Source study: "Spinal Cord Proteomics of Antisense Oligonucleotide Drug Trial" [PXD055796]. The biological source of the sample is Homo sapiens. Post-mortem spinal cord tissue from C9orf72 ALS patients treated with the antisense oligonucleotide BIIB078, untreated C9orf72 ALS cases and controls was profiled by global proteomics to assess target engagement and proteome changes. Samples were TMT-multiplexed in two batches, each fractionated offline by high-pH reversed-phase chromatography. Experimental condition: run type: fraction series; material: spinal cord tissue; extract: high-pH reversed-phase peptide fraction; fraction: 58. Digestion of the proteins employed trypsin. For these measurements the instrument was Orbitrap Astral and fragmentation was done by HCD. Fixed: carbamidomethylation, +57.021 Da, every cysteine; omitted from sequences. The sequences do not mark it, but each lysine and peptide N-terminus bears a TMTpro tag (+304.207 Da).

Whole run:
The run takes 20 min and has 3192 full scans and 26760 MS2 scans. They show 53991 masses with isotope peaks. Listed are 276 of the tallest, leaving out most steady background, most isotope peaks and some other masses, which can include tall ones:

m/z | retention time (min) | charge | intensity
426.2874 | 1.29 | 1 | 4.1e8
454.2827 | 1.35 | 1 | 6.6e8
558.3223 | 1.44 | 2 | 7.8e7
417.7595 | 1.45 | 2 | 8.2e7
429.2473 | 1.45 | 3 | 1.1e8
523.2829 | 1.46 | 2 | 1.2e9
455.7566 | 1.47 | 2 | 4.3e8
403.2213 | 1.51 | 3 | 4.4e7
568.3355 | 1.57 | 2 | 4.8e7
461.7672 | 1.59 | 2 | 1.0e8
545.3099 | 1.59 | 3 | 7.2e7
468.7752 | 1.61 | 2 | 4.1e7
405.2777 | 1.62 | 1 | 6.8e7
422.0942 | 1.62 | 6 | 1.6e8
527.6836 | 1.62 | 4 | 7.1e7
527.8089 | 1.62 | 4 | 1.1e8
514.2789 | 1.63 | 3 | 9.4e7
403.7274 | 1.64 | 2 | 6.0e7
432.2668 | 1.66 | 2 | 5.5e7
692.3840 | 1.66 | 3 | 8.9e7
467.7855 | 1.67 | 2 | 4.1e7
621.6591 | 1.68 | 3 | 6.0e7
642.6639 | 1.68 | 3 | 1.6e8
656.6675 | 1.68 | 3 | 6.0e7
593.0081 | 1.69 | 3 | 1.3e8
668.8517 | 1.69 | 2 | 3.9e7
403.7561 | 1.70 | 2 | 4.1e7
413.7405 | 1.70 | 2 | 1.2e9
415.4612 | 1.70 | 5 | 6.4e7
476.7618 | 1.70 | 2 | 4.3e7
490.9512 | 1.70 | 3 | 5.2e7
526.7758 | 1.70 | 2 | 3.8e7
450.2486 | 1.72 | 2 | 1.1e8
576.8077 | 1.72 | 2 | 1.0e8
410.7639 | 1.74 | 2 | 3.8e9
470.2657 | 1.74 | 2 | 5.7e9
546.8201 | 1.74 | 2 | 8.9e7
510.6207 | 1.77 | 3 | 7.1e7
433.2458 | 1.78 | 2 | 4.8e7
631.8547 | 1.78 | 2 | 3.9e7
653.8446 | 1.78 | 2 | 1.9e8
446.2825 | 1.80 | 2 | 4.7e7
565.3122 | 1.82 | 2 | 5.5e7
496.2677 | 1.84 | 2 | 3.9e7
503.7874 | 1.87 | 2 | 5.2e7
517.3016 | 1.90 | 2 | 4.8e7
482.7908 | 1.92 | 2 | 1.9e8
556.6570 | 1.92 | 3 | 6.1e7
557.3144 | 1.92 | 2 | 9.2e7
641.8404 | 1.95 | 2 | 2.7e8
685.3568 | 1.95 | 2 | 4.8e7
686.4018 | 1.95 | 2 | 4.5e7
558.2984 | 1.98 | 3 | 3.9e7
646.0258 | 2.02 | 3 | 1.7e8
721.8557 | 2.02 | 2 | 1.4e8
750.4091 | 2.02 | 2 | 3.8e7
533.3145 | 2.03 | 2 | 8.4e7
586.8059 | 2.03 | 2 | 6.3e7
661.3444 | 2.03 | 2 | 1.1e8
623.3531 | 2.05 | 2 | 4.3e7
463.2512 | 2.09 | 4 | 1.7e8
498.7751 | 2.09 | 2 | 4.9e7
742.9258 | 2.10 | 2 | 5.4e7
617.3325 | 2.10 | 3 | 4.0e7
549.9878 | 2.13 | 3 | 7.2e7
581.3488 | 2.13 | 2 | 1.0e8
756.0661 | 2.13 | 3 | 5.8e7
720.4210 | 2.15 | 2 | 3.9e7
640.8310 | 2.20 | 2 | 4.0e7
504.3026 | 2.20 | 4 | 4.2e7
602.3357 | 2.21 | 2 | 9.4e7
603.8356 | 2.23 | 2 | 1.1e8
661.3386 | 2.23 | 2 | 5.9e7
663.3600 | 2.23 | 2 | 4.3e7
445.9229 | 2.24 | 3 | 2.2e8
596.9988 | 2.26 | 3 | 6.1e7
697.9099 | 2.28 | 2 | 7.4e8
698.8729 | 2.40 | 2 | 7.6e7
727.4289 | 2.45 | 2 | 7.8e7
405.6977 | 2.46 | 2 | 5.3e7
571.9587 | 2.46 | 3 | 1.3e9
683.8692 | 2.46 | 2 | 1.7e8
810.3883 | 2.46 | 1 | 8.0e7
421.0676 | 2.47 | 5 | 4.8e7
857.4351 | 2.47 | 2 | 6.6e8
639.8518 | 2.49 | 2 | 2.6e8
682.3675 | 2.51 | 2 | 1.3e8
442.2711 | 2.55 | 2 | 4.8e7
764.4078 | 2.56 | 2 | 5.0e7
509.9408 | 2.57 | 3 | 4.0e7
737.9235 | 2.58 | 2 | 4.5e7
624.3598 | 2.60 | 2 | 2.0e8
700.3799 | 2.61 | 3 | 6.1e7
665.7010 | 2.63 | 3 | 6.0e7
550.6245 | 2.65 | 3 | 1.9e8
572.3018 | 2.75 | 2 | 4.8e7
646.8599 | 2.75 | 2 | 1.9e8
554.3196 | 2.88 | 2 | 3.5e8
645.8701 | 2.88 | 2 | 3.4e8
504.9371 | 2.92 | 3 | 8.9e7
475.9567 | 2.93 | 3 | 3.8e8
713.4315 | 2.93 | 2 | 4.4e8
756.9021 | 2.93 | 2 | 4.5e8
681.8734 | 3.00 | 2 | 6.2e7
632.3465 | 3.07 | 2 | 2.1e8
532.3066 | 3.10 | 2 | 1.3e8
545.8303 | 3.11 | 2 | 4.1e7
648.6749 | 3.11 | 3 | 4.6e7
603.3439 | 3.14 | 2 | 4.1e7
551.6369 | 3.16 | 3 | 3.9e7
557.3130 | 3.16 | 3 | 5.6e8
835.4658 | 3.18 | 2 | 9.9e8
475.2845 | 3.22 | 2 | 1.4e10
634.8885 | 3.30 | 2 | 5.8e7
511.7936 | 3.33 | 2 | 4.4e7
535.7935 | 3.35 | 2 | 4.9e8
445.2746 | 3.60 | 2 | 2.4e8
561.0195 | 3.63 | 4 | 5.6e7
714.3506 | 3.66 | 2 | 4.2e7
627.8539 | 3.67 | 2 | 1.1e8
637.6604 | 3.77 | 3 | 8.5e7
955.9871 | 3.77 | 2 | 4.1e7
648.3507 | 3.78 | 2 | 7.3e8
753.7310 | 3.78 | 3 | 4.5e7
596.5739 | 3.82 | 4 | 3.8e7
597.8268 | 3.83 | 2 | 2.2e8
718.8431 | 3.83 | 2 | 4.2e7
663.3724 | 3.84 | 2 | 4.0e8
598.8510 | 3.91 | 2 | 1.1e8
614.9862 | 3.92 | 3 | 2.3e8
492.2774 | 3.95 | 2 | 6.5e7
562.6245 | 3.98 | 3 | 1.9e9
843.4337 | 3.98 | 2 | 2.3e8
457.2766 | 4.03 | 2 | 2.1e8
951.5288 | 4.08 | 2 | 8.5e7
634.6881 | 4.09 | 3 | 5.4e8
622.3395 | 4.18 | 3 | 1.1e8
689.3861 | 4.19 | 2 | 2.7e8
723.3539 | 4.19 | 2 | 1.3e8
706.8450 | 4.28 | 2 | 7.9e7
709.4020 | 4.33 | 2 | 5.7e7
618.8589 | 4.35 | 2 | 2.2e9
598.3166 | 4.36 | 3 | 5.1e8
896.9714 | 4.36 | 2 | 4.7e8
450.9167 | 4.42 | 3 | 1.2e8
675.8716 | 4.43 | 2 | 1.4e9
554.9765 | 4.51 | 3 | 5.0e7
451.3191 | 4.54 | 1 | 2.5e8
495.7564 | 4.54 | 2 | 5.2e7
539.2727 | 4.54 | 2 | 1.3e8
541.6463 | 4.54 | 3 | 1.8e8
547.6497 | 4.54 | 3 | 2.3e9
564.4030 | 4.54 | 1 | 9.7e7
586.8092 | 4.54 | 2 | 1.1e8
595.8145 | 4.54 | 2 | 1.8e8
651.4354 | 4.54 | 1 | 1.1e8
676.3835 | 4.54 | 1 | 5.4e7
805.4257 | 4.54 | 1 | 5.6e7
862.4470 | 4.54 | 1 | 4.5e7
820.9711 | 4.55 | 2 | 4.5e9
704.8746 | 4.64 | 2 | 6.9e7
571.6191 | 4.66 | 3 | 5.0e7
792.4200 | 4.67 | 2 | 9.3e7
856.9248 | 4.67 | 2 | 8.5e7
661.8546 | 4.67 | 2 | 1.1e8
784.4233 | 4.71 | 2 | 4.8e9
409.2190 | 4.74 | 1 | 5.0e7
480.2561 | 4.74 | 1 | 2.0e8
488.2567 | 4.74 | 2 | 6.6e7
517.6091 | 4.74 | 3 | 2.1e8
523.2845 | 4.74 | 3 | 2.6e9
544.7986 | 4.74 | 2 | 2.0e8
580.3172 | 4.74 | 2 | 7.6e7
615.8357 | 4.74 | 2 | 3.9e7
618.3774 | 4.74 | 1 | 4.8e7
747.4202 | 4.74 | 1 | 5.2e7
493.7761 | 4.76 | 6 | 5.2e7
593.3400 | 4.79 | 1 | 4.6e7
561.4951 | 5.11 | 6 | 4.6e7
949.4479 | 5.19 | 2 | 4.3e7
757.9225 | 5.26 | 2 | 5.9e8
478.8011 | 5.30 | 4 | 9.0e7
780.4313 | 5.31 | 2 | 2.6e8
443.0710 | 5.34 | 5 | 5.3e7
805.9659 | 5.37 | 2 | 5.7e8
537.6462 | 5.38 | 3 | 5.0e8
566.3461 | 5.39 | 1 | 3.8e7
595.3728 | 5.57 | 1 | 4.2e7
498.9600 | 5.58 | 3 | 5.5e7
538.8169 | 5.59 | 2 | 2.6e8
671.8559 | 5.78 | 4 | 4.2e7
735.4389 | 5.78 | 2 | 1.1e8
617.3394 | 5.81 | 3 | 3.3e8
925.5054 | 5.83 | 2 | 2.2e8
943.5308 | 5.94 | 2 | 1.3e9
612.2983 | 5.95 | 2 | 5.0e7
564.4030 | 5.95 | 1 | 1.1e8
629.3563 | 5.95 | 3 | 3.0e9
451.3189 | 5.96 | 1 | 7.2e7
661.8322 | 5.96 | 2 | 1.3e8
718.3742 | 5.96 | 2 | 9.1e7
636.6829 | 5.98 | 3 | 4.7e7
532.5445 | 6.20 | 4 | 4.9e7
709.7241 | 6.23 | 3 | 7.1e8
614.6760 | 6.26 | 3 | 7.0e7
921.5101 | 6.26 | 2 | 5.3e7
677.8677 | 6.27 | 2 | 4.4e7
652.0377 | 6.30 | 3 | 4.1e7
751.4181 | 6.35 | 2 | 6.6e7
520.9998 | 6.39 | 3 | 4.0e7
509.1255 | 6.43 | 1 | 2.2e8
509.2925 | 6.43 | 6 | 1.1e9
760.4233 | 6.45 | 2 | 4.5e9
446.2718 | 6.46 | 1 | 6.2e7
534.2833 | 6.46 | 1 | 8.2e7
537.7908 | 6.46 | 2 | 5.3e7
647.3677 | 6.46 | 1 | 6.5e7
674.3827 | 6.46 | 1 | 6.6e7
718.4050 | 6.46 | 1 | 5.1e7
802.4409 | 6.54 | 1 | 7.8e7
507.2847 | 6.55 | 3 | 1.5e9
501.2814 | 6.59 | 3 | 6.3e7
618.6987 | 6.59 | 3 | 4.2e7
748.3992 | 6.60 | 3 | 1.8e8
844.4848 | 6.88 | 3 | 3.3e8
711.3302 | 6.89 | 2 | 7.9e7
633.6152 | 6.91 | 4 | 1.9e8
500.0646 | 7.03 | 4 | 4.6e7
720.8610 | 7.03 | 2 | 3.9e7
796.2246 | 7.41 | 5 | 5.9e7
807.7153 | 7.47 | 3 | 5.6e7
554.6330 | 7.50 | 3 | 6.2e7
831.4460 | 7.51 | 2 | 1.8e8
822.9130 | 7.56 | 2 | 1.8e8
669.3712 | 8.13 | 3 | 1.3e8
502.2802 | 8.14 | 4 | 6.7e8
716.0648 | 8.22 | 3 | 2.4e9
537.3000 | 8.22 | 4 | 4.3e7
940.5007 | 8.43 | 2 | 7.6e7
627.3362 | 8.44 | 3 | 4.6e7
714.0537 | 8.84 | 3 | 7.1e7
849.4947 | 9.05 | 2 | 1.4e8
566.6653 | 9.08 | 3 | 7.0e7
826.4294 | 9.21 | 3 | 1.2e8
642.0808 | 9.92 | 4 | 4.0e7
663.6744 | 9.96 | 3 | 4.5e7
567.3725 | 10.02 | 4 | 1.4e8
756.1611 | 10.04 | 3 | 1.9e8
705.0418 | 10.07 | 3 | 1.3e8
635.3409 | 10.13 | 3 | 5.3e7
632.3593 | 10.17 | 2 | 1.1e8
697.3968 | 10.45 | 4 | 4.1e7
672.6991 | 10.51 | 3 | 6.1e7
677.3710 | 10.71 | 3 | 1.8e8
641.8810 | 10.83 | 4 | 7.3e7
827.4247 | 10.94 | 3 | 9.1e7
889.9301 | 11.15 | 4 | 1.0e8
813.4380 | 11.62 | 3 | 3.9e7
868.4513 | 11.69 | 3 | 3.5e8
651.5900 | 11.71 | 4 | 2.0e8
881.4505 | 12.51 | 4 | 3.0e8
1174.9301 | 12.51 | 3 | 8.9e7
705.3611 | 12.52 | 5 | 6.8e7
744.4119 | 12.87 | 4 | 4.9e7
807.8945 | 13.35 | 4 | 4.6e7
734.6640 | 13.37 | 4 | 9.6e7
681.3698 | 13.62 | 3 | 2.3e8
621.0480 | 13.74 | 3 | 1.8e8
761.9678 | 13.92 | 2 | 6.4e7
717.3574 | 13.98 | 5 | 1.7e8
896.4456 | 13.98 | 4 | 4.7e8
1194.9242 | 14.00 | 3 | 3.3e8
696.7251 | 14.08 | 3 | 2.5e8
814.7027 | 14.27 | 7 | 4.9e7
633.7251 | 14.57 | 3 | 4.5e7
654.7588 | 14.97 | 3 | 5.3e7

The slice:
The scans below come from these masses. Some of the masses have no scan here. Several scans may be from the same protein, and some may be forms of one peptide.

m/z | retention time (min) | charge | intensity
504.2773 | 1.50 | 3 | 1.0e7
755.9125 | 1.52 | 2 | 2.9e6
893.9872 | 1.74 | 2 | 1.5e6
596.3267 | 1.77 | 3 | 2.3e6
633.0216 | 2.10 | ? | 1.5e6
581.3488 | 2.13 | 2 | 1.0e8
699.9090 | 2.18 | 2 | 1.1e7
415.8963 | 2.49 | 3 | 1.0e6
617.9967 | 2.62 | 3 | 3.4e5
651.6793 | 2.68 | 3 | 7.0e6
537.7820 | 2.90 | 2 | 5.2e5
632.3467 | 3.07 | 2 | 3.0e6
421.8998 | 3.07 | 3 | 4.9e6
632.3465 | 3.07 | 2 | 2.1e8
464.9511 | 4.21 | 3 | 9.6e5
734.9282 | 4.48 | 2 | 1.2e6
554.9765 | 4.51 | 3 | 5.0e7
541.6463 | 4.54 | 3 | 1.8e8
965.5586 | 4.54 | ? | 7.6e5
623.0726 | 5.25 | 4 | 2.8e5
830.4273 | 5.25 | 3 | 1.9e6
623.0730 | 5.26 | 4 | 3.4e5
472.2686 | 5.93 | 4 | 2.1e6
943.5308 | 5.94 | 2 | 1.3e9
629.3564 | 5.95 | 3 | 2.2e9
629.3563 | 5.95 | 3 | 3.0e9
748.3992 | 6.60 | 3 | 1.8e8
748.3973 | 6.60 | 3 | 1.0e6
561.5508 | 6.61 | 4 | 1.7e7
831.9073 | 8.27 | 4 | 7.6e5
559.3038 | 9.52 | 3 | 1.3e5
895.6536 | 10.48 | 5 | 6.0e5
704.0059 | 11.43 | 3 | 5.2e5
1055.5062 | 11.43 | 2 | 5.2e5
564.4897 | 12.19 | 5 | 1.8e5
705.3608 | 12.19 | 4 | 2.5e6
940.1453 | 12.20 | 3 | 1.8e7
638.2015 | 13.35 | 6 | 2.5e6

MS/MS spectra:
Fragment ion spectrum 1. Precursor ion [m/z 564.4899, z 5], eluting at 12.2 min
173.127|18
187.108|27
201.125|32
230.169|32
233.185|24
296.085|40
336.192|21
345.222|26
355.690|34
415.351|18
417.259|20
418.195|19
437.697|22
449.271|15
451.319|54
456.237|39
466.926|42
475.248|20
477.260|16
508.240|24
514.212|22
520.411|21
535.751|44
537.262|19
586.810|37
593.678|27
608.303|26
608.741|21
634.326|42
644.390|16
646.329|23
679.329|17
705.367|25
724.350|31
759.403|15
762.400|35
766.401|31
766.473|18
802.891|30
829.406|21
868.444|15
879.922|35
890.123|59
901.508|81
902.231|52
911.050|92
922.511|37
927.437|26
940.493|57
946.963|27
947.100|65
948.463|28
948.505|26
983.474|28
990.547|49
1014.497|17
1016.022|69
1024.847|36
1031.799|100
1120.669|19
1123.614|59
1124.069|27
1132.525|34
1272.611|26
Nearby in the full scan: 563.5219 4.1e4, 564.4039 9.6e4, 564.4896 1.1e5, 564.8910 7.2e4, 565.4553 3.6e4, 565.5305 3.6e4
Peak identities:
* 345.222 = y3
* 927.437 = y8
* 1014.497 = y9
* 477.260 = b2
* 762.400 = b5
* 948.505 = b7
* 705.367 = y13-NH3^2
* 449.271 = a2
Best hit: DGVADVSIEDSVISLSGDHCIIGR - very likely
Source protein: Superoxide dismutase [Cu-Zn] (SOD1, P00441)

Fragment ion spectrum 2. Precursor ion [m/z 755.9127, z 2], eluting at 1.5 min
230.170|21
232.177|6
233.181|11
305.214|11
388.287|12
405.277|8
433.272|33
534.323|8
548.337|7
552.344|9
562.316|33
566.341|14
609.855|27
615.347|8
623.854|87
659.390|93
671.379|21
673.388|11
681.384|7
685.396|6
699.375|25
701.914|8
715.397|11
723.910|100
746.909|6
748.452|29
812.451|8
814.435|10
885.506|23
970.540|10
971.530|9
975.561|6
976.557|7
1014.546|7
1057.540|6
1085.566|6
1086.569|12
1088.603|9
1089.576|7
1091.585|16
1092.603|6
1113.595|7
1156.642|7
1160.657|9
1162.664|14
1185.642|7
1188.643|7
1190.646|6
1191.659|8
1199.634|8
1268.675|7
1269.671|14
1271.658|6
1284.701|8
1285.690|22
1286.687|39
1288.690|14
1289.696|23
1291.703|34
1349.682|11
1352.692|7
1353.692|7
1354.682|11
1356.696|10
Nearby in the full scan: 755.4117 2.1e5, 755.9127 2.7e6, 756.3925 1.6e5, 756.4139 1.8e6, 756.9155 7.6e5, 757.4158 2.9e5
Peak identities:
* 812.451 = y4
* 433.272 = b1
* 562.316 = b2
* 699.375 = b3
* 566.341 = b4^2
* 623.854 = b5^2
* 673.388 = b6^2
* 748.452 = y4-CH4SO
* 885.506 = y5-CH4SO
* 1014.546 = y6-CH4SO
* 615.347 = b5-NH3^2
* 405.277 = a1
* 534.323 = a2
* 671.379 = a3
* 723.910 = precursor-CH4SO^2
* 746.909 = precursor-H2O^2
* 685.396 = int. HKD
* 814.435 = int. EHKD
* 305.214 = intact tag
Best hit: QEHKDVM[Oxidation] - near certain
Source protein: Glial fibrillary acidic protein (GFAP, P14136)

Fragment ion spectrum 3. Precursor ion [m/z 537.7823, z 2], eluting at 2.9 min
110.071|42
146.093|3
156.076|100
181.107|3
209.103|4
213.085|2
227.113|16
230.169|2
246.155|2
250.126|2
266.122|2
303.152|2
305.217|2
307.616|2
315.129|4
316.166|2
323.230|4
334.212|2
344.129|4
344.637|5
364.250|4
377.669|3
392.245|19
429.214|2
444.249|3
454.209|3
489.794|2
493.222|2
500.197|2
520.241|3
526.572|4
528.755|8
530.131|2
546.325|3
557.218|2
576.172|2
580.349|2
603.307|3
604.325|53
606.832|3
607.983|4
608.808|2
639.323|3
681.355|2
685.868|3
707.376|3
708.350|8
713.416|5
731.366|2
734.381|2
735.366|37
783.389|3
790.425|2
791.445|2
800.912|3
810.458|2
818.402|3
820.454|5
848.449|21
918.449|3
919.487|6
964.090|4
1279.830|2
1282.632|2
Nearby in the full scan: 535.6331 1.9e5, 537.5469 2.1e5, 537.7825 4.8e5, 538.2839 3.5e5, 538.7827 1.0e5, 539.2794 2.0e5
Peak identities:
* 156.076 = y1
* 227.113 = y2
* 392.245 = b1
* 604.325 = b3
* 735.366 = b4
* 848.449 = b5
* 919.487 = b6
* 209.103 = y2-H2O
* 364.250 = a1
* 820.454 = a5
* 213.085 = int. PD
* 316.166 = int. MLA
* 344.129 = int. PDM
* 110.071 = immonium H
Best hit: SPDMLAH - very likely
Source protein: AP-1 complex subunit gamma-1 (AP1G1, O43747)

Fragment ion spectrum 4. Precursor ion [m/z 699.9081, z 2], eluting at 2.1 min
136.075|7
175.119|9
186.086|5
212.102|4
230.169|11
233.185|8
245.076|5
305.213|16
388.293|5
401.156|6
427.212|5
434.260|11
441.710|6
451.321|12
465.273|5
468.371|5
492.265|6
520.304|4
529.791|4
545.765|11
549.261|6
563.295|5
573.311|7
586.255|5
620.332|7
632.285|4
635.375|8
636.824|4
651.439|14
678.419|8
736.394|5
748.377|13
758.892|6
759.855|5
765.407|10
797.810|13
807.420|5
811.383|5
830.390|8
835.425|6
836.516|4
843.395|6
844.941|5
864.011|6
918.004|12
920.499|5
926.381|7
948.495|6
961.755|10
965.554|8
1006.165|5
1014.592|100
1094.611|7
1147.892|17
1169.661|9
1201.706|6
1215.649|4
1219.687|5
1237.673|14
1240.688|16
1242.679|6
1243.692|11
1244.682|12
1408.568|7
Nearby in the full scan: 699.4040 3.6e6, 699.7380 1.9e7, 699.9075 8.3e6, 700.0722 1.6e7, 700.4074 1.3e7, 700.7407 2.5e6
Peak identities:
* 451.321 = y1
* 651.439 = y3
* 836.516 = y5
* 965.554 = y6
* 434.260 = b1
* 563.295 = b2
* 620.332 = b3
* 748.377 = b4
* 835.425 = b5
* 948.495 = b6
* 807.420 = a5
* 920.499 = a6
* 305.213 = intact tag
Best hit: EEGQSLK - near certain
Source protein: Glial fibrillary acidic protein (GFAP, P14136)

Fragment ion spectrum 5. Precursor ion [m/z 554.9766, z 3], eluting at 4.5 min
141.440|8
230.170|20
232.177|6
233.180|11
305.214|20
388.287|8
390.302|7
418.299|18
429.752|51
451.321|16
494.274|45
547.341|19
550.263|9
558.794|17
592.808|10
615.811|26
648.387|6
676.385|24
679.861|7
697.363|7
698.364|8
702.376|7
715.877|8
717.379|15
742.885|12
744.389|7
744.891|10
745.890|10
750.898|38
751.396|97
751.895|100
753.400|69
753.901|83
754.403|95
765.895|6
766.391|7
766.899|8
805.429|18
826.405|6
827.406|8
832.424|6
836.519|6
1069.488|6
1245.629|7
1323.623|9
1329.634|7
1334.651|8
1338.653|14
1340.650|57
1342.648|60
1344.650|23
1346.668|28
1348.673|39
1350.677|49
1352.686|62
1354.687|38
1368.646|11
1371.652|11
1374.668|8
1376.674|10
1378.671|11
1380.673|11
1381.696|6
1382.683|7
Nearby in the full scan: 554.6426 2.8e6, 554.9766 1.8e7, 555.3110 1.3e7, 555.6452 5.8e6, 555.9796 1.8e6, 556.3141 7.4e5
Peak identities:
* 451.321 = y1
* 836.519 = y5
* 494.274 = y6^2
* 558.794 = y7^2
* 1245.629 = y8
* 418.299 = b1
* 547.341 = b2
* 676.385 = b3
* 827.406 = b4
* 390.302 = a1
* 648.387 = a3
* 305.214 = intact tag
Best hit: LEEEGQSLK + a sodium ion in place of a proton (+21.982 Da) (site open) - toss-up
Source protein: Glial fibrillary acidic protein (GFAP, P14136), if the peptide is right

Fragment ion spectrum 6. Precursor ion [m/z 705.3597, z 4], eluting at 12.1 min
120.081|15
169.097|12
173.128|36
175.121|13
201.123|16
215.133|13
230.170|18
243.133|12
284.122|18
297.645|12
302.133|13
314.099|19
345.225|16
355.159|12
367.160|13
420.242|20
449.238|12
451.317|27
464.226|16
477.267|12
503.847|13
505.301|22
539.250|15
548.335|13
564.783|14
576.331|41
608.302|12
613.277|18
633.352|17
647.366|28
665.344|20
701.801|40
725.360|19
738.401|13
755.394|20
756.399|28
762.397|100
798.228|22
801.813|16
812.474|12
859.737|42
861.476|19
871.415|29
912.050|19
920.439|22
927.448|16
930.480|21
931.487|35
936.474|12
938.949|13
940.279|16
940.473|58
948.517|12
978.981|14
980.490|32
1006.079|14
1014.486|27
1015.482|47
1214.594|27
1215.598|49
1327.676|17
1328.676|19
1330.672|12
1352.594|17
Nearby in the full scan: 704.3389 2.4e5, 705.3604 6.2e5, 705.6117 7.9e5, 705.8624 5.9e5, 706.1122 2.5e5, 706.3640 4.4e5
Same neutral mass as scan 1, at another charge and at about the same time. Recurring here: scan 1's b2, b5, y3, y8 and y9.
Peak identities:
* 175.121 = y1
* 345.225 = y3
* 755.394 = y6
* 927.448 = y8
* 464.226 = y8^2
* 1014.486 = y9
* 1214.594 = y11
* 1327.676 = y12
* 420.242 = b1
* 477.267 = b2
* 576.331 = b3
* 647.366 = b4
* 762.397 = b5
* 861.476 = b6
* 930.480 = b7-H2O
* 548.335 = a3
* 284.122 = int. DVS-H2O
* 302.133 = int. DVS
* 1328.676 = y12 isotope
Best hit: DGVADVSIEDSVISLSGDHCIIGR - near certain
Source protein: Superoxide dismutase [Cu-Zn] (SOD1, P00441)

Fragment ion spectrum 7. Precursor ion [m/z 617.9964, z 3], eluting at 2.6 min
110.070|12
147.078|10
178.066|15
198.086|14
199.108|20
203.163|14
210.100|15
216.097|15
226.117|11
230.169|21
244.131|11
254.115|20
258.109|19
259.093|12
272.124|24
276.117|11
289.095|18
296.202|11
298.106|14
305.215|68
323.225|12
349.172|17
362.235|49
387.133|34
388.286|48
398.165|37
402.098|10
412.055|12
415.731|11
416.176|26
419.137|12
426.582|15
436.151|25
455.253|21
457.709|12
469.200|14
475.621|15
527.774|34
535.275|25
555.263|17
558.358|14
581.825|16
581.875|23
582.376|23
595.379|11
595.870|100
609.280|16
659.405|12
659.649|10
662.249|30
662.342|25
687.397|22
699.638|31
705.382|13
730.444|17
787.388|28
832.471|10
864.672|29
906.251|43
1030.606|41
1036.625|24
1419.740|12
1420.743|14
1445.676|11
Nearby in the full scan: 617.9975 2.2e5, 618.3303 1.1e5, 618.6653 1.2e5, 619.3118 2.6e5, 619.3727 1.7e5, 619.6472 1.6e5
Peak identities:
* 276.117 = y2
* 436.151 = y3
* 662.249 = y5
* 362.235 = b1
* 558.358 = b3
* 687.397 = b4
* 595.870 = b6^2
* 258.109 = y2-H2O
* 259.093 = y2-NH3
* 659.405 = a4
* 387.133 = int. PEC
* 730.444 = int. EAKP
* 305.215 = intact tag
Best hit: GPVEAKPECQE - near certain
Source protein: Neural cell adhesion molecule 1 (NCAM1, P13591)

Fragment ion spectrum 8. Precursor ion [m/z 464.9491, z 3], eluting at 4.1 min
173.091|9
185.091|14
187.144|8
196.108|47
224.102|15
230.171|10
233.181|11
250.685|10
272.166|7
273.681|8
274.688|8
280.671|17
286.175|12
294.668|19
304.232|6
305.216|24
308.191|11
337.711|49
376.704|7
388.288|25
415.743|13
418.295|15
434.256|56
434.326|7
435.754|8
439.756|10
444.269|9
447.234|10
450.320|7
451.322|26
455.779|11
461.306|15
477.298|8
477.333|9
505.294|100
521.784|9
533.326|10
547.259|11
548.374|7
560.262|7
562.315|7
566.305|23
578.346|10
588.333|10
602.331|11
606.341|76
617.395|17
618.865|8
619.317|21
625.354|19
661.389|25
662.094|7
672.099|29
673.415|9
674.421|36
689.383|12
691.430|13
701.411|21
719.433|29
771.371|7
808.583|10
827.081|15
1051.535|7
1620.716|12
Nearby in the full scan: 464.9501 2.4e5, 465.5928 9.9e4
Peak identities:
* 451.322 = y1
* 548.374 = y2
* 274.688 = y2^2
* 617.395 = y3
* 674.421 = y4
* 337.711 = y4^2
* 434.256 = b1
* 505.294 = b2
* 606.341 = b3
* 719.433 = b4
* 588.333 = b3-H2O
* 701.411 = b4-H2O
* 477.298 = a2
* 578.346 = a3
* 691.430 = a4
* 173.091 = int. AT
* 224.102 = int. GS[Dehydrated]P
* 286.175 = int. ATL
* 305.216 = intact tag
Best hit: EATLGS[Dehydrated]PK - very likely
Source protein: Ankyrin-2 (ANK2, Q01484)

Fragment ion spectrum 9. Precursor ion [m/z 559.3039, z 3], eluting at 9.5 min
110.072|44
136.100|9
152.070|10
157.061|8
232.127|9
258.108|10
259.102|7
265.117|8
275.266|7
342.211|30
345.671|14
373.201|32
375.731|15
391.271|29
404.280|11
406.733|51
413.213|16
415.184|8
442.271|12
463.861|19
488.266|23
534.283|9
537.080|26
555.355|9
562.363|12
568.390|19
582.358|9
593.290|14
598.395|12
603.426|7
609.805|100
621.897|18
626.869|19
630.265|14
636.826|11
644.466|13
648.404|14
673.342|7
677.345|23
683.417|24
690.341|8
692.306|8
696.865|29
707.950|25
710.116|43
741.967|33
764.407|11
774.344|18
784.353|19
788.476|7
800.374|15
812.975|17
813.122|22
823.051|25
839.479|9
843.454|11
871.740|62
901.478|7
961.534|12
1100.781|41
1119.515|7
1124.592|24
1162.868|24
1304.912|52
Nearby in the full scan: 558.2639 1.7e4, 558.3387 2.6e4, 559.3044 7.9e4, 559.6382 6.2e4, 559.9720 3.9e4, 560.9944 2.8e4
Peak identities:
* 232.127 = y2
* 442.271 = b1
* 555.355 = b2
* 683.417 = b3
* 342.211 = b3^2
* 406.733 = b4^2
* 488.266 = b5^2
* 609.805 = b7^2
* 110.072 = immonium H
Best hit: HLQEYQDLLNV - near certain
Source protein: Glial fibrillary acidic protein (GFAP, P14136)

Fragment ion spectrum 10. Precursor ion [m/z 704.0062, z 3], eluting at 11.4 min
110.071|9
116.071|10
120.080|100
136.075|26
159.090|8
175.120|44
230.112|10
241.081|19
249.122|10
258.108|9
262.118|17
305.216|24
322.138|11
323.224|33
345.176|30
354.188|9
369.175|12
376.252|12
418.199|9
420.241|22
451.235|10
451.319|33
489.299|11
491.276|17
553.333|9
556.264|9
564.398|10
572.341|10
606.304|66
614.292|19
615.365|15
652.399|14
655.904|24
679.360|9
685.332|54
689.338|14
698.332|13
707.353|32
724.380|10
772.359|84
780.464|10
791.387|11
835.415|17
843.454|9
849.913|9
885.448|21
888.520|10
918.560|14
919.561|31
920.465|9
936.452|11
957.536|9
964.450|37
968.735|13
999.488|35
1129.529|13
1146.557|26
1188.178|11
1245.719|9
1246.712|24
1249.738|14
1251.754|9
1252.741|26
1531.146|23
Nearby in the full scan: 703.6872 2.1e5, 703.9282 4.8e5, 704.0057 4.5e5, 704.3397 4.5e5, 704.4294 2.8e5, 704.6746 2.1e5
Peak identities:
* 175.120 = y1
* 451.235 = y3
* 614.292 = y4
* 685.332 = y5
* 772.359 = y6
* 885.448 = y7
* 999.488 = y8
* 1146.557 = y9
* 376.252 = b1
* 491.276 = b2
* 606.304 = b3
* 707.353 = b4
* 835.415 = b5
* 964.450 = b6
* 1129.529 = y9-NH3
* 689.338 = b4-H2O
* 679.360 = a4
* 698.332 = precursor-NH3^3
* 230.112 = int. TQ
* 258.108 = int. QE
* 262.118 = int. FN
* 322.138 = int. SAY
* 120.080 = immonium F
* 136.075 = immonium Y
* 305.216 = intact tag
Best hit: AN[Deamidated]DTQEFNLSAYFER - near certain
Source protein: Dual specificity protein phosphatase 3 (DUSP3, P51452)

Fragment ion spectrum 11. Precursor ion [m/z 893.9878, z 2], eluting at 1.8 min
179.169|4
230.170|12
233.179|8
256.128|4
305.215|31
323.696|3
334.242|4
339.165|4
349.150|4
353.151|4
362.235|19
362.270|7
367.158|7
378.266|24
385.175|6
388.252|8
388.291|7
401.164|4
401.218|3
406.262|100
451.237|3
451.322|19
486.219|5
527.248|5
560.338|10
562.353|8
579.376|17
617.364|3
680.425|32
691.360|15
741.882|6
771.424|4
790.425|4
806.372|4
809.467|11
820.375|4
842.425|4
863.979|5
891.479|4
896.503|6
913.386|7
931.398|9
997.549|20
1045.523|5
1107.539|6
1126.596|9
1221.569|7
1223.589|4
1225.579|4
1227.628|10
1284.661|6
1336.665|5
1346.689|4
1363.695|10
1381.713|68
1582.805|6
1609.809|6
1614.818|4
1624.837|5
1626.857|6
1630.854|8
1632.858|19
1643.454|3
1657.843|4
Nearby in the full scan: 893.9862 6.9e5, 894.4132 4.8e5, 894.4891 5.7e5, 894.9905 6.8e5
Peak identities:
* 451.322 = y1
* 579.376 = y2
* 680.425 = y3
* 809.467 = y4
* 896.503 = y5
* 997.549 = y6
* 1126.596 = y7
* 1227.628 = y8
* 1284.661 = y9
* 1381.713 = y10
* 691.360 = y10^2
* 406.262 = b1
* 560.338 = b3
* 790.425 = b5
* 891.479 = b6
* 1107.539 = b8
* 1336.665 = b10
* 562.353 = y2-NH3
* 1363.695 = y10-H2O
* 378.266 = a1
* 256.128 = int. PGT
* 385.175 = int. PGTE
* 486.219 = int. PGTET
* 305.215 = intact tag
Best hit: TPGTETSETQK - near certain
Source protein: Ankyrin-2 (ANK2, Q01484)

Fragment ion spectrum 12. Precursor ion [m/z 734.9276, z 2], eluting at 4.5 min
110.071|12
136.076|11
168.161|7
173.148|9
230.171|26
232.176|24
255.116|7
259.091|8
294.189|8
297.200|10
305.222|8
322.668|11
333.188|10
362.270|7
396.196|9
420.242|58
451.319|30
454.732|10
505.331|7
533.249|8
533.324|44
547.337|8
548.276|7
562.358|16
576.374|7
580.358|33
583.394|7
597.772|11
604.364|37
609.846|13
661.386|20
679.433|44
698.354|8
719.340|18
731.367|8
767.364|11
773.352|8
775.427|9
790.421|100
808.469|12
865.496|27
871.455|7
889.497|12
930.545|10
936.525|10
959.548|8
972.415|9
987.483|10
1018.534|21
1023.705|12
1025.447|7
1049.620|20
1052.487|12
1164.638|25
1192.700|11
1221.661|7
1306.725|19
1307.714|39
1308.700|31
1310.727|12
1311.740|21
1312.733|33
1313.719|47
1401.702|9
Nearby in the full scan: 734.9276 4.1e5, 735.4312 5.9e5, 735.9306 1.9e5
Peak identities:
* 451.319 = y1
* 580.358 = y2
* 679.433 = y3
* 808.469 = y4
* 865.496 = y5
* 936.525 = y6
* 1049.620 = y7
* 420.242 = b1
* 533.324 = b2
* 604.364 = b3
* 661.386 = b4
* 790.421 = b5
* 889.497 = b6
* 1018.534 = b7
* 562.358 = y2-H2O
* 505.331 = a2
* 576.374 = a3
Best hit: DLAGEVEK - near certain
Source protein: AP-1 complex subunit gamma-1 (AP1G1, O43747)

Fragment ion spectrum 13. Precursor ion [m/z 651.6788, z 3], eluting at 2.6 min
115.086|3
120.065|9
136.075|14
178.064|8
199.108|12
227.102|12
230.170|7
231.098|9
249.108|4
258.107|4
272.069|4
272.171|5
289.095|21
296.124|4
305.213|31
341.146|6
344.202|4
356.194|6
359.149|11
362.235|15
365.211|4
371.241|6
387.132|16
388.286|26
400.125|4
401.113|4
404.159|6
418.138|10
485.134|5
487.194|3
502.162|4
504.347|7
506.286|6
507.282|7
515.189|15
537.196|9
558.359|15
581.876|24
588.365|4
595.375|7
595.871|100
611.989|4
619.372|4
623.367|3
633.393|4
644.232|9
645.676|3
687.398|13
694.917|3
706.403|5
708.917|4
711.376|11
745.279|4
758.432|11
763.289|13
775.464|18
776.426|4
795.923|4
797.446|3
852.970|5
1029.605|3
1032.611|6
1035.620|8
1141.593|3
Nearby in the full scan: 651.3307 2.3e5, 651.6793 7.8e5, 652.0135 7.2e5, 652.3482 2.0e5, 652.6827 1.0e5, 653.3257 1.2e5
Compared with scan 7, the neutral mass is about 101.05 Da heavier. Shared peaks include that scan's b1, b3, b4 and b6^2. Moved by the same mass: scan 7's y3 to 537.196 (y4 here), y5 to 763.289 (y6 here).
Peak identities:
* 120.065 = y1
* 249.108 = y2
* 537.196 = y4
* 763.289 = y6
* 362.235 = b1
* 558.359 = b3
* 687.398 = b4
* 758.432 = b5
* 595.871 = b6^2
* 708.917 = b8^2
* 852.970 = b10^2
* 231.098 = y2-H2O
* 745.279 = y6-H2O
* 645.676 = precursor-H2O^3
* 387.132 = int. PEC
* 400.125 = int. ECQ-H2O
* 418.138 = int. ECQ
* 515.189 = int. PECQ
* 644.232 = int. PECQE
* 305.213 = intact tag
Best hit: GPVEAKPECQET - near certain
Source protein: Neural cell adhesion molecule 1 (NCAM1, P13591)

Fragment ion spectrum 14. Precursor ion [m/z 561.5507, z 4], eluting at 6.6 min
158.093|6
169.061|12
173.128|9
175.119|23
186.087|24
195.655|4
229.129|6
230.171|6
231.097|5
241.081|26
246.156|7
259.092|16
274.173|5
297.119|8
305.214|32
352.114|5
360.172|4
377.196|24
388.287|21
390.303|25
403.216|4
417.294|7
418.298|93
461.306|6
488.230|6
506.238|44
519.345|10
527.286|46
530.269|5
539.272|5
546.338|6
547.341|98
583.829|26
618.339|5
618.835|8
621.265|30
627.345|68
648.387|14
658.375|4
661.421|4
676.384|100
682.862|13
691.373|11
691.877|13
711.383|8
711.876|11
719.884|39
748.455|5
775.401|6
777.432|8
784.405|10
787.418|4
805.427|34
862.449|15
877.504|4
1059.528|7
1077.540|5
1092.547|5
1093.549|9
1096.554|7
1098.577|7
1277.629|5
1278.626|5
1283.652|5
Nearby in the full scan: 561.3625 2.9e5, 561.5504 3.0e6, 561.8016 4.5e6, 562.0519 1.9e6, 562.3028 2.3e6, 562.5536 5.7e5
Peak identities:
* 175.119 = y1
* 246.156 = y2
* 377.196 = y3
* 506.238 = y4
* 621.265 = y5
* 527.286 = y6^2
* 583.829 = y7^2
* 627.345 = y8^2
* 691.373 = y9^2
* 719.884 = y10^2
* 784.405 = y11^2
* 418.298 = b1
* 547.341 = b2
* 676.384 = b3
* 805.427 = b4
* 862.449 = b5
* 1077.540 = b7
* 158.093 = y1-NH3
* 229.129 = y2-NH3
* 360.172 = y3-NH3
* 488.230 = y4-H2O
* 618.339 = y8-H2O^2
* 618.835 = y8-NH3^2
* 682.862 = y9-NH3^2
* 775.401 = y11-H2O^2
* 658.375 = b3-H2O
* 787.418 = b4-H2O
* 1059.528 = b7-H2O
* 390.303 = a1
* 519.345 = a2
* 648.387 = a3
* 777.432 = a4
* 186.087 = int. GQ
* 231.097 = int. EE-CO
* 241.081 = int. EE-H2O
* 259.092 = int. EE
* 661.421 = int. LKD
* 748.455 = int. SLKD
* 305.214 = intact tag
* 691.877 = y9^2 isotope
Best hit: LEEEGQSLKDEMAR - near certain
Source protein: Glial fibrillary acidic protein (GFAP, P14136)

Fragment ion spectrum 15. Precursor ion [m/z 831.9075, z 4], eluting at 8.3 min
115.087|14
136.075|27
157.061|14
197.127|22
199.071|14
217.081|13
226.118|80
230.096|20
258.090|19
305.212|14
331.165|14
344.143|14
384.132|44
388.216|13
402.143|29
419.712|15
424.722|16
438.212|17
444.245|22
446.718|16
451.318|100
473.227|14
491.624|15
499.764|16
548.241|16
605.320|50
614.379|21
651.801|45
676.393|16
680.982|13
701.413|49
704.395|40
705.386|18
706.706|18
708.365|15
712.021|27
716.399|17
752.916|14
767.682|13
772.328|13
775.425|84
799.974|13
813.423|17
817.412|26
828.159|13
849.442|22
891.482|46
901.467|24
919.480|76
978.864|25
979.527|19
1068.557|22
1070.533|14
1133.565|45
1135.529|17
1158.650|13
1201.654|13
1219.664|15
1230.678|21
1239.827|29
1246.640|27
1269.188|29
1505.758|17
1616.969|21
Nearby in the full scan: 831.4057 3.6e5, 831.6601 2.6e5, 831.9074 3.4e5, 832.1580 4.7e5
Peak identities:
* 451.318 = y1
* 614.379 = y2
* 701.413 = y3
* 1133.565 = y7
* 1246.640 = y8
* 605.320 = b3
* 704.395 = b4
* 775.425 = b5
* 919.480 = b7
* 813.423 = y4-NH3
* 901.467 = b7-H2O
* 676.393 = a4
* 891.482 = a7
* 402.143 = int. GSPC
* 136.075 = immonium Y
* 305.212 = intact tag
Best hit: NEGVAGSPCGSLMEGTPQISSEESYK as its M+2 isotope - very likely
Source protein: Ankyrin-2 (ANK2, Q01484)

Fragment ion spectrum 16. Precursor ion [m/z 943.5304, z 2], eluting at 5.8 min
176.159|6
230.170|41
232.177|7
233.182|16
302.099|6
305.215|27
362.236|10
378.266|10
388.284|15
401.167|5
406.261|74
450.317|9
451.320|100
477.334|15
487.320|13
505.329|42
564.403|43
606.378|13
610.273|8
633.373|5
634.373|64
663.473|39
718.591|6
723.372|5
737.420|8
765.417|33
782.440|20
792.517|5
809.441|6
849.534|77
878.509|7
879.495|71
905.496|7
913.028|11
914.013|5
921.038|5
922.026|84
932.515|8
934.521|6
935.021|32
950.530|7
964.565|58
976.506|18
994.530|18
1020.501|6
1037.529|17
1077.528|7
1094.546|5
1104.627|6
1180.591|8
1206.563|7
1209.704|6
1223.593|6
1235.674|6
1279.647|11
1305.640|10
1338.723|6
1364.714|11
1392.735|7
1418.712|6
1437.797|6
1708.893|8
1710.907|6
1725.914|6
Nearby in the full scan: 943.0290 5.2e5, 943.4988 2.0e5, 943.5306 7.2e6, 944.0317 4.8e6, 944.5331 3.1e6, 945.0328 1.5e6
Peak identities:
* 451.320 = y1
* 564.403 = y2
* 663.473 = y3
* 792.517 = y4
* 849.534 = y5
* 964.565 = y6
* 406.261 = b1
* 505.329 = b2
* 634.373 = b3
* 765.417 = b4
* 1037.529 = b6
* 1094.546 = b7
* 1223.593 = b8
* 1104.627 = y7-NH3
* 1235.674 = y8-NH3
* 1364.714 = y9-NH3
* 487.320 = b2-H2O
* 1020.501 = b6-NH3
* 1077.528 = b7-NH3
* 1206.563 = b8-NH3
* 1305.640 = b9-NH3
* 1418.712 = b10-NH3
* 378.266 = a1
* 477.334 = a2
* 606.378 = a3
* 737.420 = a4
* 934.521 = precursor-H2O^2
* 935.021 = precursor-NH3^2
* 302.099 = int. DGE
* 401.167 = int. DGEV
* 305.215 = intact tag
Best hit: TVEMR[Deamidated]DGEVIK - very likely
Source protein: Glial fibrillary acidic protein (GFAP, P14136)

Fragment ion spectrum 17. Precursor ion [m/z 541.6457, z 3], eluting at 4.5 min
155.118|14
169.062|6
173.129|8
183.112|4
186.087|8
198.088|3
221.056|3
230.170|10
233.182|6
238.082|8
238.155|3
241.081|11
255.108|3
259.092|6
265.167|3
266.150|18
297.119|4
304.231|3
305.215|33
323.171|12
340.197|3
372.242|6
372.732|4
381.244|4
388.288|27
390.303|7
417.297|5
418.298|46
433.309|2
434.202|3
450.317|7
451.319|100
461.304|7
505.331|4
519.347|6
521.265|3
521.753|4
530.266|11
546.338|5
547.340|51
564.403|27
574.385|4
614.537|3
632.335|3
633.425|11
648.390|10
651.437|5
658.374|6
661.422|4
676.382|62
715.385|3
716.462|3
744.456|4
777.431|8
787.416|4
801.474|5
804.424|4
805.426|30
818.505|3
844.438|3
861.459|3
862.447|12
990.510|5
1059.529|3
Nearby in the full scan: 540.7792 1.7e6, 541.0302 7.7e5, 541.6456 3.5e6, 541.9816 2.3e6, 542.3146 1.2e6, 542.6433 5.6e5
Compared with scan 14, this peptide measures about 620.26 Da lighter. The peaks in common include scan 14's b1, b2, b3, b4 and b5. Moved by the same mass, divided by the ion's charge: that scan's y9^2 to 381.244 (y4^2 here).
Peak identities:
* 451.319 = y1
* 564.403 = y2
* 633.425 = y3
* 381.244 = y4^2
* 818.505 = y5
* 418.298 = b1
* 547.340 = b2
* 676.382 = b3
* 805.426 = b4
* 862.447 = b5
* 990.510 = b6
* 1059.529 = b7
* 433.309 = y1-H2O
* 744.456 = y4-NH3
* 372.242 = y4-H2O^2
* 372.732 = y4-NH3^2
* 801.474 = y5-NH3
* 658.374 = b3-H2O
* 787.416 = b4-H2O
* 844.438 = b5-H2O
* 390.303 = a1
* 519.347 = a2
* 648.390 = a3
* 777.431 = a4
* 155.118 = int. S[Dehydrated]L-CO
* 183.112 = int. S[Dehydrated]L
* 186.087 = int. GQ
* 198.088 = int. QS[Dehydrated]
* 241.081 = int. EE-H2O
* 255.108 = int. GQS[Dehydrated]
* 259.092 = int. EE
* 305.215 = intact tag
Best hit: LEEEGQS[Dehydrated]LK - very likely
Source protein: Glial fibrillary acidic protein (GFAP, P14136)

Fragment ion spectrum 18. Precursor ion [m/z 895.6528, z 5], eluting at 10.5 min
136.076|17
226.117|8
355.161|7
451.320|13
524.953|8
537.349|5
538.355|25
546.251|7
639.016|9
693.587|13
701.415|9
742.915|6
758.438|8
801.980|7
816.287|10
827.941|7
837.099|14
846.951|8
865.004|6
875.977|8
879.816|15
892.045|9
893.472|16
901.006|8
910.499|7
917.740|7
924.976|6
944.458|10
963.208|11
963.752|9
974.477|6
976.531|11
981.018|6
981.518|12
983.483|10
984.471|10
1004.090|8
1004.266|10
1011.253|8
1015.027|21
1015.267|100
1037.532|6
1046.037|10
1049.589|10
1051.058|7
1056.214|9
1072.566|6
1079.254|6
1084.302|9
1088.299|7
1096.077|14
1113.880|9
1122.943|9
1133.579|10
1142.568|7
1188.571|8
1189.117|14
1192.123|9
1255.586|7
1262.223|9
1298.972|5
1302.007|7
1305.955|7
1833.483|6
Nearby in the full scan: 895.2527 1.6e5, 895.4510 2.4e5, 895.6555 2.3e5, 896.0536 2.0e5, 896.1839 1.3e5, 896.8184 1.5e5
Peak identities:
* 451.320 = y1
* 538.355 = y2
* 701.415 = y3
* 758.438 = y4
* 1188.571 = y8
* 983.483 = y15^2
* 981.018 = b12^2
* 1096.077 = b14^2
* 974.477 = y15-H2O^2
* 1037.532 = b13-H2O^2
* 136.076 = immonium Y
* 981.518 = b12^2 isotope
Best hit: YVSSEGTEKEEIMVQGMPQEPVNIEEGDGYSK as its M+2 isotope - very likely
Source protein: Ankyrin-2 (ANK2, Q01484)

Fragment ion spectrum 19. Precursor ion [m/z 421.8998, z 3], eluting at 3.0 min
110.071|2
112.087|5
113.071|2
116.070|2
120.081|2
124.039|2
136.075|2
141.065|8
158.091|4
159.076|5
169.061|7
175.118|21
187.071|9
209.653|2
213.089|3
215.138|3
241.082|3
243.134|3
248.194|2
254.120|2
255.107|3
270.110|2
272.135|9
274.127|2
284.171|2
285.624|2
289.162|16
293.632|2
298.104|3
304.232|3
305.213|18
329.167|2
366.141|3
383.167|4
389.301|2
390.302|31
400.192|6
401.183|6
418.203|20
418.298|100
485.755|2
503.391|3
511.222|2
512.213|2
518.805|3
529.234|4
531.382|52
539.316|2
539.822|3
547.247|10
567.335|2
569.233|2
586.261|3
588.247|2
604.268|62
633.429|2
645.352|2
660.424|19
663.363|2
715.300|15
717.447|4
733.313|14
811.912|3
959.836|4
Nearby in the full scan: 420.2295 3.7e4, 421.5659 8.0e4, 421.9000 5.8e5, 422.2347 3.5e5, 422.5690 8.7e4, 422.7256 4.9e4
Peak identities:
* 175.118 = y1
* 289.162 = y2
* 418.203 = y3
* 547.247 = y4
* 274.127 = y4^2
* 604.268 = y5
* 733.313 = y6
* 418.298 = b1
* 531.382 = b2
* 660.424 = b3
* 717.447 = b4
* 158.091 = y1-NH3
* 272.135 = y2-NH3
* 400.192 = y3-H2O
* 529.234 = y4-H2O
* 586.261 = y5-H2O
* 293.632 = y5-H2O^2
* 715.300 = y6-H2O
* 390.302 = a1
* 503.391 = a2
* 159.076 = int. EG-CO
* 169.061 = int. EG-H2O
* 187.071 = int. EG
* 215.138 = int. LE-CO
* 243.134 = int. LE
* 112.087 = immonium R-NH3
* 305.213 = intact tag
Best hit: LLEGEENR - near certain
Source protein: Glial fibrillary acidic protein (GFAP, P14136)

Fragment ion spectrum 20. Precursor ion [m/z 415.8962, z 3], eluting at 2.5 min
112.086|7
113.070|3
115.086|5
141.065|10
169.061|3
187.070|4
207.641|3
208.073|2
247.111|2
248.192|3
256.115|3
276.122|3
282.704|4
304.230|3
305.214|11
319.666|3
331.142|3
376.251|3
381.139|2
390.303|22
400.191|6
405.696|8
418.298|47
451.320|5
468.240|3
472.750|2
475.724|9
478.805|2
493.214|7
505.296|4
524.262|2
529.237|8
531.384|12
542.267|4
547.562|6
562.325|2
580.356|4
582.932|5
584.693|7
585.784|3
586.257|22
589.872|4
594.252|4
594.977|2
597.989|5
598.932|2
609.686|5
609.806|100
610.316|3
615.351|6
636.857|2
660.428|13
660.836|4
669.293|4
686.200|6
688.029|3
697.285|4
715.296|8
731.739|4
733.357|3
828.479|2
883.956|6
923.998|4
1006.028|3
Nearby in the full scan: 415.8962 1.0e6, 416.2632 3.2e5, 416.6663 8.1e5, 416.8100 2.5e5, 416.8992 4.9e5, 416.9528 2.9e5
Peak identities:
* 529.237 = y4
* 586.257 = y5
* 715.296 = y6
* 418.298 = b1
* 531.384 = b2
* 660.428 = b3
* 828.479 = b5
* 400.191 = y3-H2O
* 256.115 = y4-H2O^2
* 697.285 = y6-H2O
* 405.696 = y7-H2O^2
* 390.303 = a1
* 112.086 = immonium R-NH3
* 305.214 = intact tag
Best hit: LLEGE[Dehydrated]ENR - toss-up or LLEGEE[Dehydrated]NR - toss-up
The fragments leave the site open.
Source protein: Glial fibrillary acidic protein (GFAP, P14136)

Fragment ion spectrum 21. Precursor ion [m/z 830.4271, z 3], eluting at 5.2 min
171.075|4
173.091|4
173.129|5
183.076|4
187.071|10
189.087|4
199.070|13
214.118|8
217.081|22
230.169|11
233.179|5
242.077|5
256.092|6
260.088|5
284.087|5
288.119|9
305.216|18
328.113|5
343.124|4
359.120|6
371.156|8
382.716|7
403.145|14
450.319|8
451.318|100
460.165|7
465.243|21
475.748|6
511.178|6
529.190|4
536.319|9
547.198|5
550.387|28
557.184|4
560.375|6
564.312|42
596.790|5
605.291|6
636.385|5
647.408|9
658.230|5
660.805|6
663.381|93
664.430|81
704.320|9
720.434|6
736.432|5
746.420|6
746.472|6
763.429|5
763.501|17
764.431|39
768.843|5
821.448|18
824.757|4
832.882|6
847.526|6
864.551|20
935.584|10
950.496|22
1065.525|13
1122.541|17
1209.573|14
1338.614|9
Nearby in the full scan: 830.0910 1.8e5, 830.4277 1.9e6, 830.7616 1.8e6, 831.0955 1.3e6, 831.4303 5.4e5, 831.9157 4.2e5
Peak identities:
* 451.318 = y1
* 550.387 = y2
* 664.430 = y3
* 763.501 = y4
* 864.551 = y5
* 935.584 = y6
* 465.243 = b1
* 564.312 = b2
* 663.381 = b3
* 764.431 = b4
* 821.448 = b5
* 950.496 = b6
* 1065.525 = b7
* 1122.541 = b8
* 1209.573 = b9
* 1338.614 = b10
* 647.408 = y3-NH3
* 746.472 = y4-NH3
* 847.526 = y5-NH3
* 746.420 = b4-H2O
* 536.319 = a2
* 736.432 = a4
* 824.757 = precursor-NH3^3
* 173.091 = int. AT
* 187.071 = int. GE
* 189.087 = int. SE-CO
* 199.070 = int. SE-H2O
* 214.118 = int. VN
* 217.081 = int. SE
* 242.077 = int. DGS-H2O
* 260.088 = int. DGS
* 288.119 = int. TGE
* 359.120 = int. GEDG
* 403.145 = int. TGED
* 305.216 = intact tag
Best hit: CVVTGEDGSESEATVNVK - near certain
Source protein: Neural cell adhesion molecule 1 (NCAM1, P13591)

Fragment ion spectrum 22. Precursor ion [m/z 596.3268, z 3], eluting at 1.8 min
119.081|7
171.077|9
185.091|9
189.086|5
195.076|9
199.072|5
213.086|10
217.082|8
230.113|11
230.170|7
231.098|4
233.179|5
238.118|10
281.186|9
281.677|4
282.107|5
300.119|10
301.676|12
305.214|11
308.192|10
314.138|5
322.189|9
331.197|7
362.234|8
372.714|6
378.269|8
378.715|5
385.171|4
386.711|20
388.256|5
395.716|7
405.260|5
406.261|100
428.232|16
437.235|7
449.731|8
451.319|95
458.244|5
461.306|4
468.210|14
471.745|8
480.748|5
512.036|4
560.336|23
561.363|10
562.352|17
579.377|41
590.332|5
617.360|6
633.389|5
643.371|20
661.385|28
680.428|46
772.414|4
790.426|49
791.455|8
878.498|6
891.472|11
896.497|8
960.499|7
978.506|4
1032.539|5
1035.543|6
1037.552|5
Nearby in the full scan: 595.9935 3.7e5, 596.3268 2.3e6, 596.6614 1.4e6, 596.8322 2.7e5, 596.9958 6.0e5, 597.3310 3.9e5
Same neutral mass as scan 11, in a different charge state and at about the same time. Shared peaks include that scan's b1, b3, b5, b6, y1, y2, y3 and y5.
Peak identities:
* 451.319 = y1
* 579.377 = y2
* 680.428 = y3
* 896.497 = y5
* 406.261 = b1
* 560.336 = b3
* 661.385 = b4
* 790.426 = b5
* 891.472 = b6
* 978.506 = b7
* 562.352 = y2-NH3
* 281.677 = y2-NH3^2
* 791.455 = y4-H2O
* 643.371 = b4-H2O
* 772.414 = b5-H2O
* 960.499 = b7-H2O
* 378.269 = a1
* 633.389 = a4
* 171.077 = int. TS-H2O
* 189.086 = int. TS
* 199.072 = int. SE-H2O
* 213.086 = int. TE-H2O
* 217.082 = int. SE
* 230.113 = int. TQ
* 231.098 = int. TE
* 385.171 = int. PGTE
* 305.214 = intact tag
Best hit: TPGTETSETQK - near certain
Source protein: Ankyrin-2 (ANK2, Q01484)

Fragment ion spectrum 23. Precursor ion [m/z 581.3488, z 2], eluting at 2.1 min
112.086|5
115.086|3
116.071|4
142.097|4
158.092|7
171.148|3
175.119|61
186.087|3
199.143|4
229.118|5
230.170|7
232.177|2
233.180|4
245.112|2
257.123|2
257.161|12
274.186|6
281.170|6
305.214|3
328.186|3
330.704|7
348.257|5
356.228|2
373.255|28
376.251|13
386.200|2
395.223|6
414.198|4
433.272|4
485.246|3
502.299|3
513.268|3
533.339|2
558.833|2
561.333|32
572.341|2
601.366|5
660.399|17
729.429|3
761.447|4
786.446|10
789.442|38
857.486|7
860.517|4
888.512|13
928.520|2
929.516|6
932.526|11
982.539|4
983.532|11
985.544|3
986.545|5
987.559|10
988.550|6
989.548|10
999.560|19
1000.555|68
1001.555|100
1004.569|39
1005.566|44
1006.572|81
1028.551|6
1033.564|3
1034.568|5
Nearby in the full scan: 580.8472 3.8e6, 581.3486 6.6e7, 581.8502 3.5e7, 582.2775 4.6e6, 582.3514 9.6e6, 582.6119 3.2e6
Peak identities:
* 175.119 = y1
* 274.186 = y2
* 373.255 = y3
* 502.299 = y4
* 601.366 = y5
* 729.429 = y6
* 786.446 = y7
* 376.251 = b1
* 433.272 = b2
* 561.333 = b3
* 660.399 = b4
* 789.442 = b5
* 888.512 = b6
* 158.092 = y1-NH3
* 257.161 = y2-NH3
* 356.228 = y3-NH3
* 348.257 = a1
* 533.339 = a3
* 761.447 = a5
* 860.517 = a6
* 572.341 = precursor-H2O^2
* 328.186 = int. VEV
* 414.198 = int. GQVE
* 112.086 = immonium R-NH3
* 305.214 = intact tag
Best hit: AGQVEVVR - near certain
Source protein: Ankyrin-2 (ANK2, Q01484)

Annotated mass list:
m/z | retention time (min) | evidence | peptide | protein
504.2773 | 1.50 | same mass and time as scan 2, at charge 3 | QEHKDVM[Oxidation] | GFAP
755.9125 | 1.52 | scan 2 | QEHKDVM[Oxidation] | GFAP
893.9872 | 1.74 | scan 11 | TPGTETSETQK | ANK2
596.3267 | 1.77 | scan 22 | TPGTETSETQK | ANK2
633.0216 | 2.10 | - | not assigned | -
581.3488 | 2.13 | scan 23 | AGQVEVVR | ANK2
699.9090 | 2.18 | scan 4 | EEGQSLK | GFAP
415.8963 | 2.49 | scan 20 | LLEGE[Dehydrated]ENR (site uncertain) | GFAP
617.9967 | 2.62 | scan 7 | GPVEAKPECQE | NCAM1
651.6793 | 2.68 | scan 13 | GPVEAKPECQET | NCAM1
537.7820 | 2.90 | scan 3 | SPDMLAH | AP1G1
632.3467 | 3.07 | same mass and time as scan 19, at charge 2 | LLEGEENR | GFAP
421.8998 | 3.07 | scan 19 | LLEGEENR | GFAP
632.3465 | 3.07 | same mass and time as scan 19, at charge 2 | LLEGEENR | GFAP
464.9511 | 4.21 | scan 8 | EATLGS[Dehydrated]PK | ANK2
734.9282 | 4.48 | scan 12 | DLAGEVEK | AP1G1
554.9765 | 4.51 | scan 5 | LEEEGQSLK with a sodium ion in place of a proton (+21.982 Da) (unlocalised) (only a guess) | GFAP, if the peptide is right
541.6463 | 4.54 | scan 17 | LEEEGQS[Dehydrated]LK | GFAP
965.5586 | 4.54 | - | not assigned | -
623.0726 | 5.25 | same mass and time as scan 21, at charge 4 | CVVTGEDGSESEATVNVK | NCAM1
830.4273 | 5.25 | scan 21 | CVVTGEDGSESEATVNVK | NCAM1
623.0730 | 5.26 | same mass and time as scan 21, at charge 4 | CVVTGEDGSESEATVNVK | NCAM1
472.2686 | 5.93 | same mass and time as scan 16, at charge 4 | TVEMR[Deamidated]DGEVIK | GFAP
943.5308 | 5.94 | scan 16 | TVEMR[Deamidated]DGEVIK | GFAP
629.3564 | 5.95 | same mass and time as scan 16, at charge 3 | TVEMR[Deamidated]DGEVIK | GFAP
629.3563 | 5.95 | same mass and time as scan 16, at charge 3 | TVEMR[Deamidated]DGEVIK | GFAP
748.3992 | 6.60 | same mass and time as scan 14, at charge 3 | LEEEGQSLKDEMAR | GFAP
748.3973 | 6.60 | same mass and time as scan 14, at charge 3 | LEEEGQSLKDEMAR | GFAP
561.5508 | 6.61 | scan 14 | LEEEGQSLKDEMAR | GFAP
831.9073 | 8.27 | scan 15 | NEGVAGSPCGSLMEGTPQISSEESYK as its M+2 isotope | ANK2
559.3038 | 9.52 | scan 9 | HLQEYQDLLNV | GFAP
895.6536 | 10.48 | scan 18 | YVSSEGTEKEEIMVQGMPQEPVNIEEGDGYSK as its M+2 isotope | ANK2
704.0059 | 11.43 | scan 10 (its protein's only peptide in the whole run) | AN[Deamidated]DTQEFNLSAYFER | DUSP3 (rests on one peptide)
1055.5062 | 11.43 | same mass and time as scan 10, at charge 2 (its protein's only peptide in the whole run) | AN[Deamidated]DTQEFNLSAYFER | DUSP3 (rests on one peptide)
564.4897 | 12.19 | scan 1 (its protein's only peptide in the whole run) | DGVADVSIEDSVISLSGDHCIIGR | SOD1 (rests on one peptide)
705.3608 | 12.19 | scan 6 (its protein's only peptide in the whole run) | DGVADVSIEDSVISLSGDHCIIGR | SOD1 (rests on one peptide)
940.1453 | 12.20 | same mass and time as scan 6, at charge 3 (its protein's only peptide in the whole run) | DGVADVSIEDSVISLSGDHCIIGR | SOD1 (rests on one peptide)
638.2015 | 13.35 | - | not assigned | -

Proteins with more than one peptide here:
- Scans 2, 4, 9, 14, 16, 17, 19 and 20: 7 peptides of Glial fibrillary acidic protein (GFAP, P14136). These scans cover residues 331-355, 369-376, 412-422 and 426-432 of its 432 residues. Scan 5 may belong here too.
- Scans 3 and 12: 2 peptides of AP-1 complex subunit gamma-1 (AP1G1, O43747). These scans cover residues 137-144 and 205-211 of its 822 residues.
- Scans 7, 13 and 21: 3 peptides of Neural cell adhesion molecule 1 (NCAM1, P13591). These scans cover residues 96-113 and 821-832 of its 858 residues.
- Scans 8, 11, 15, 18, 22 and 23: 5 peptides of Ankyrin-2 (ANK2, Q01484). These scans cover residues 474-481, 2207-2232, 2310-2317, 3776-3786 and 3907-3938 of its 3957 residues.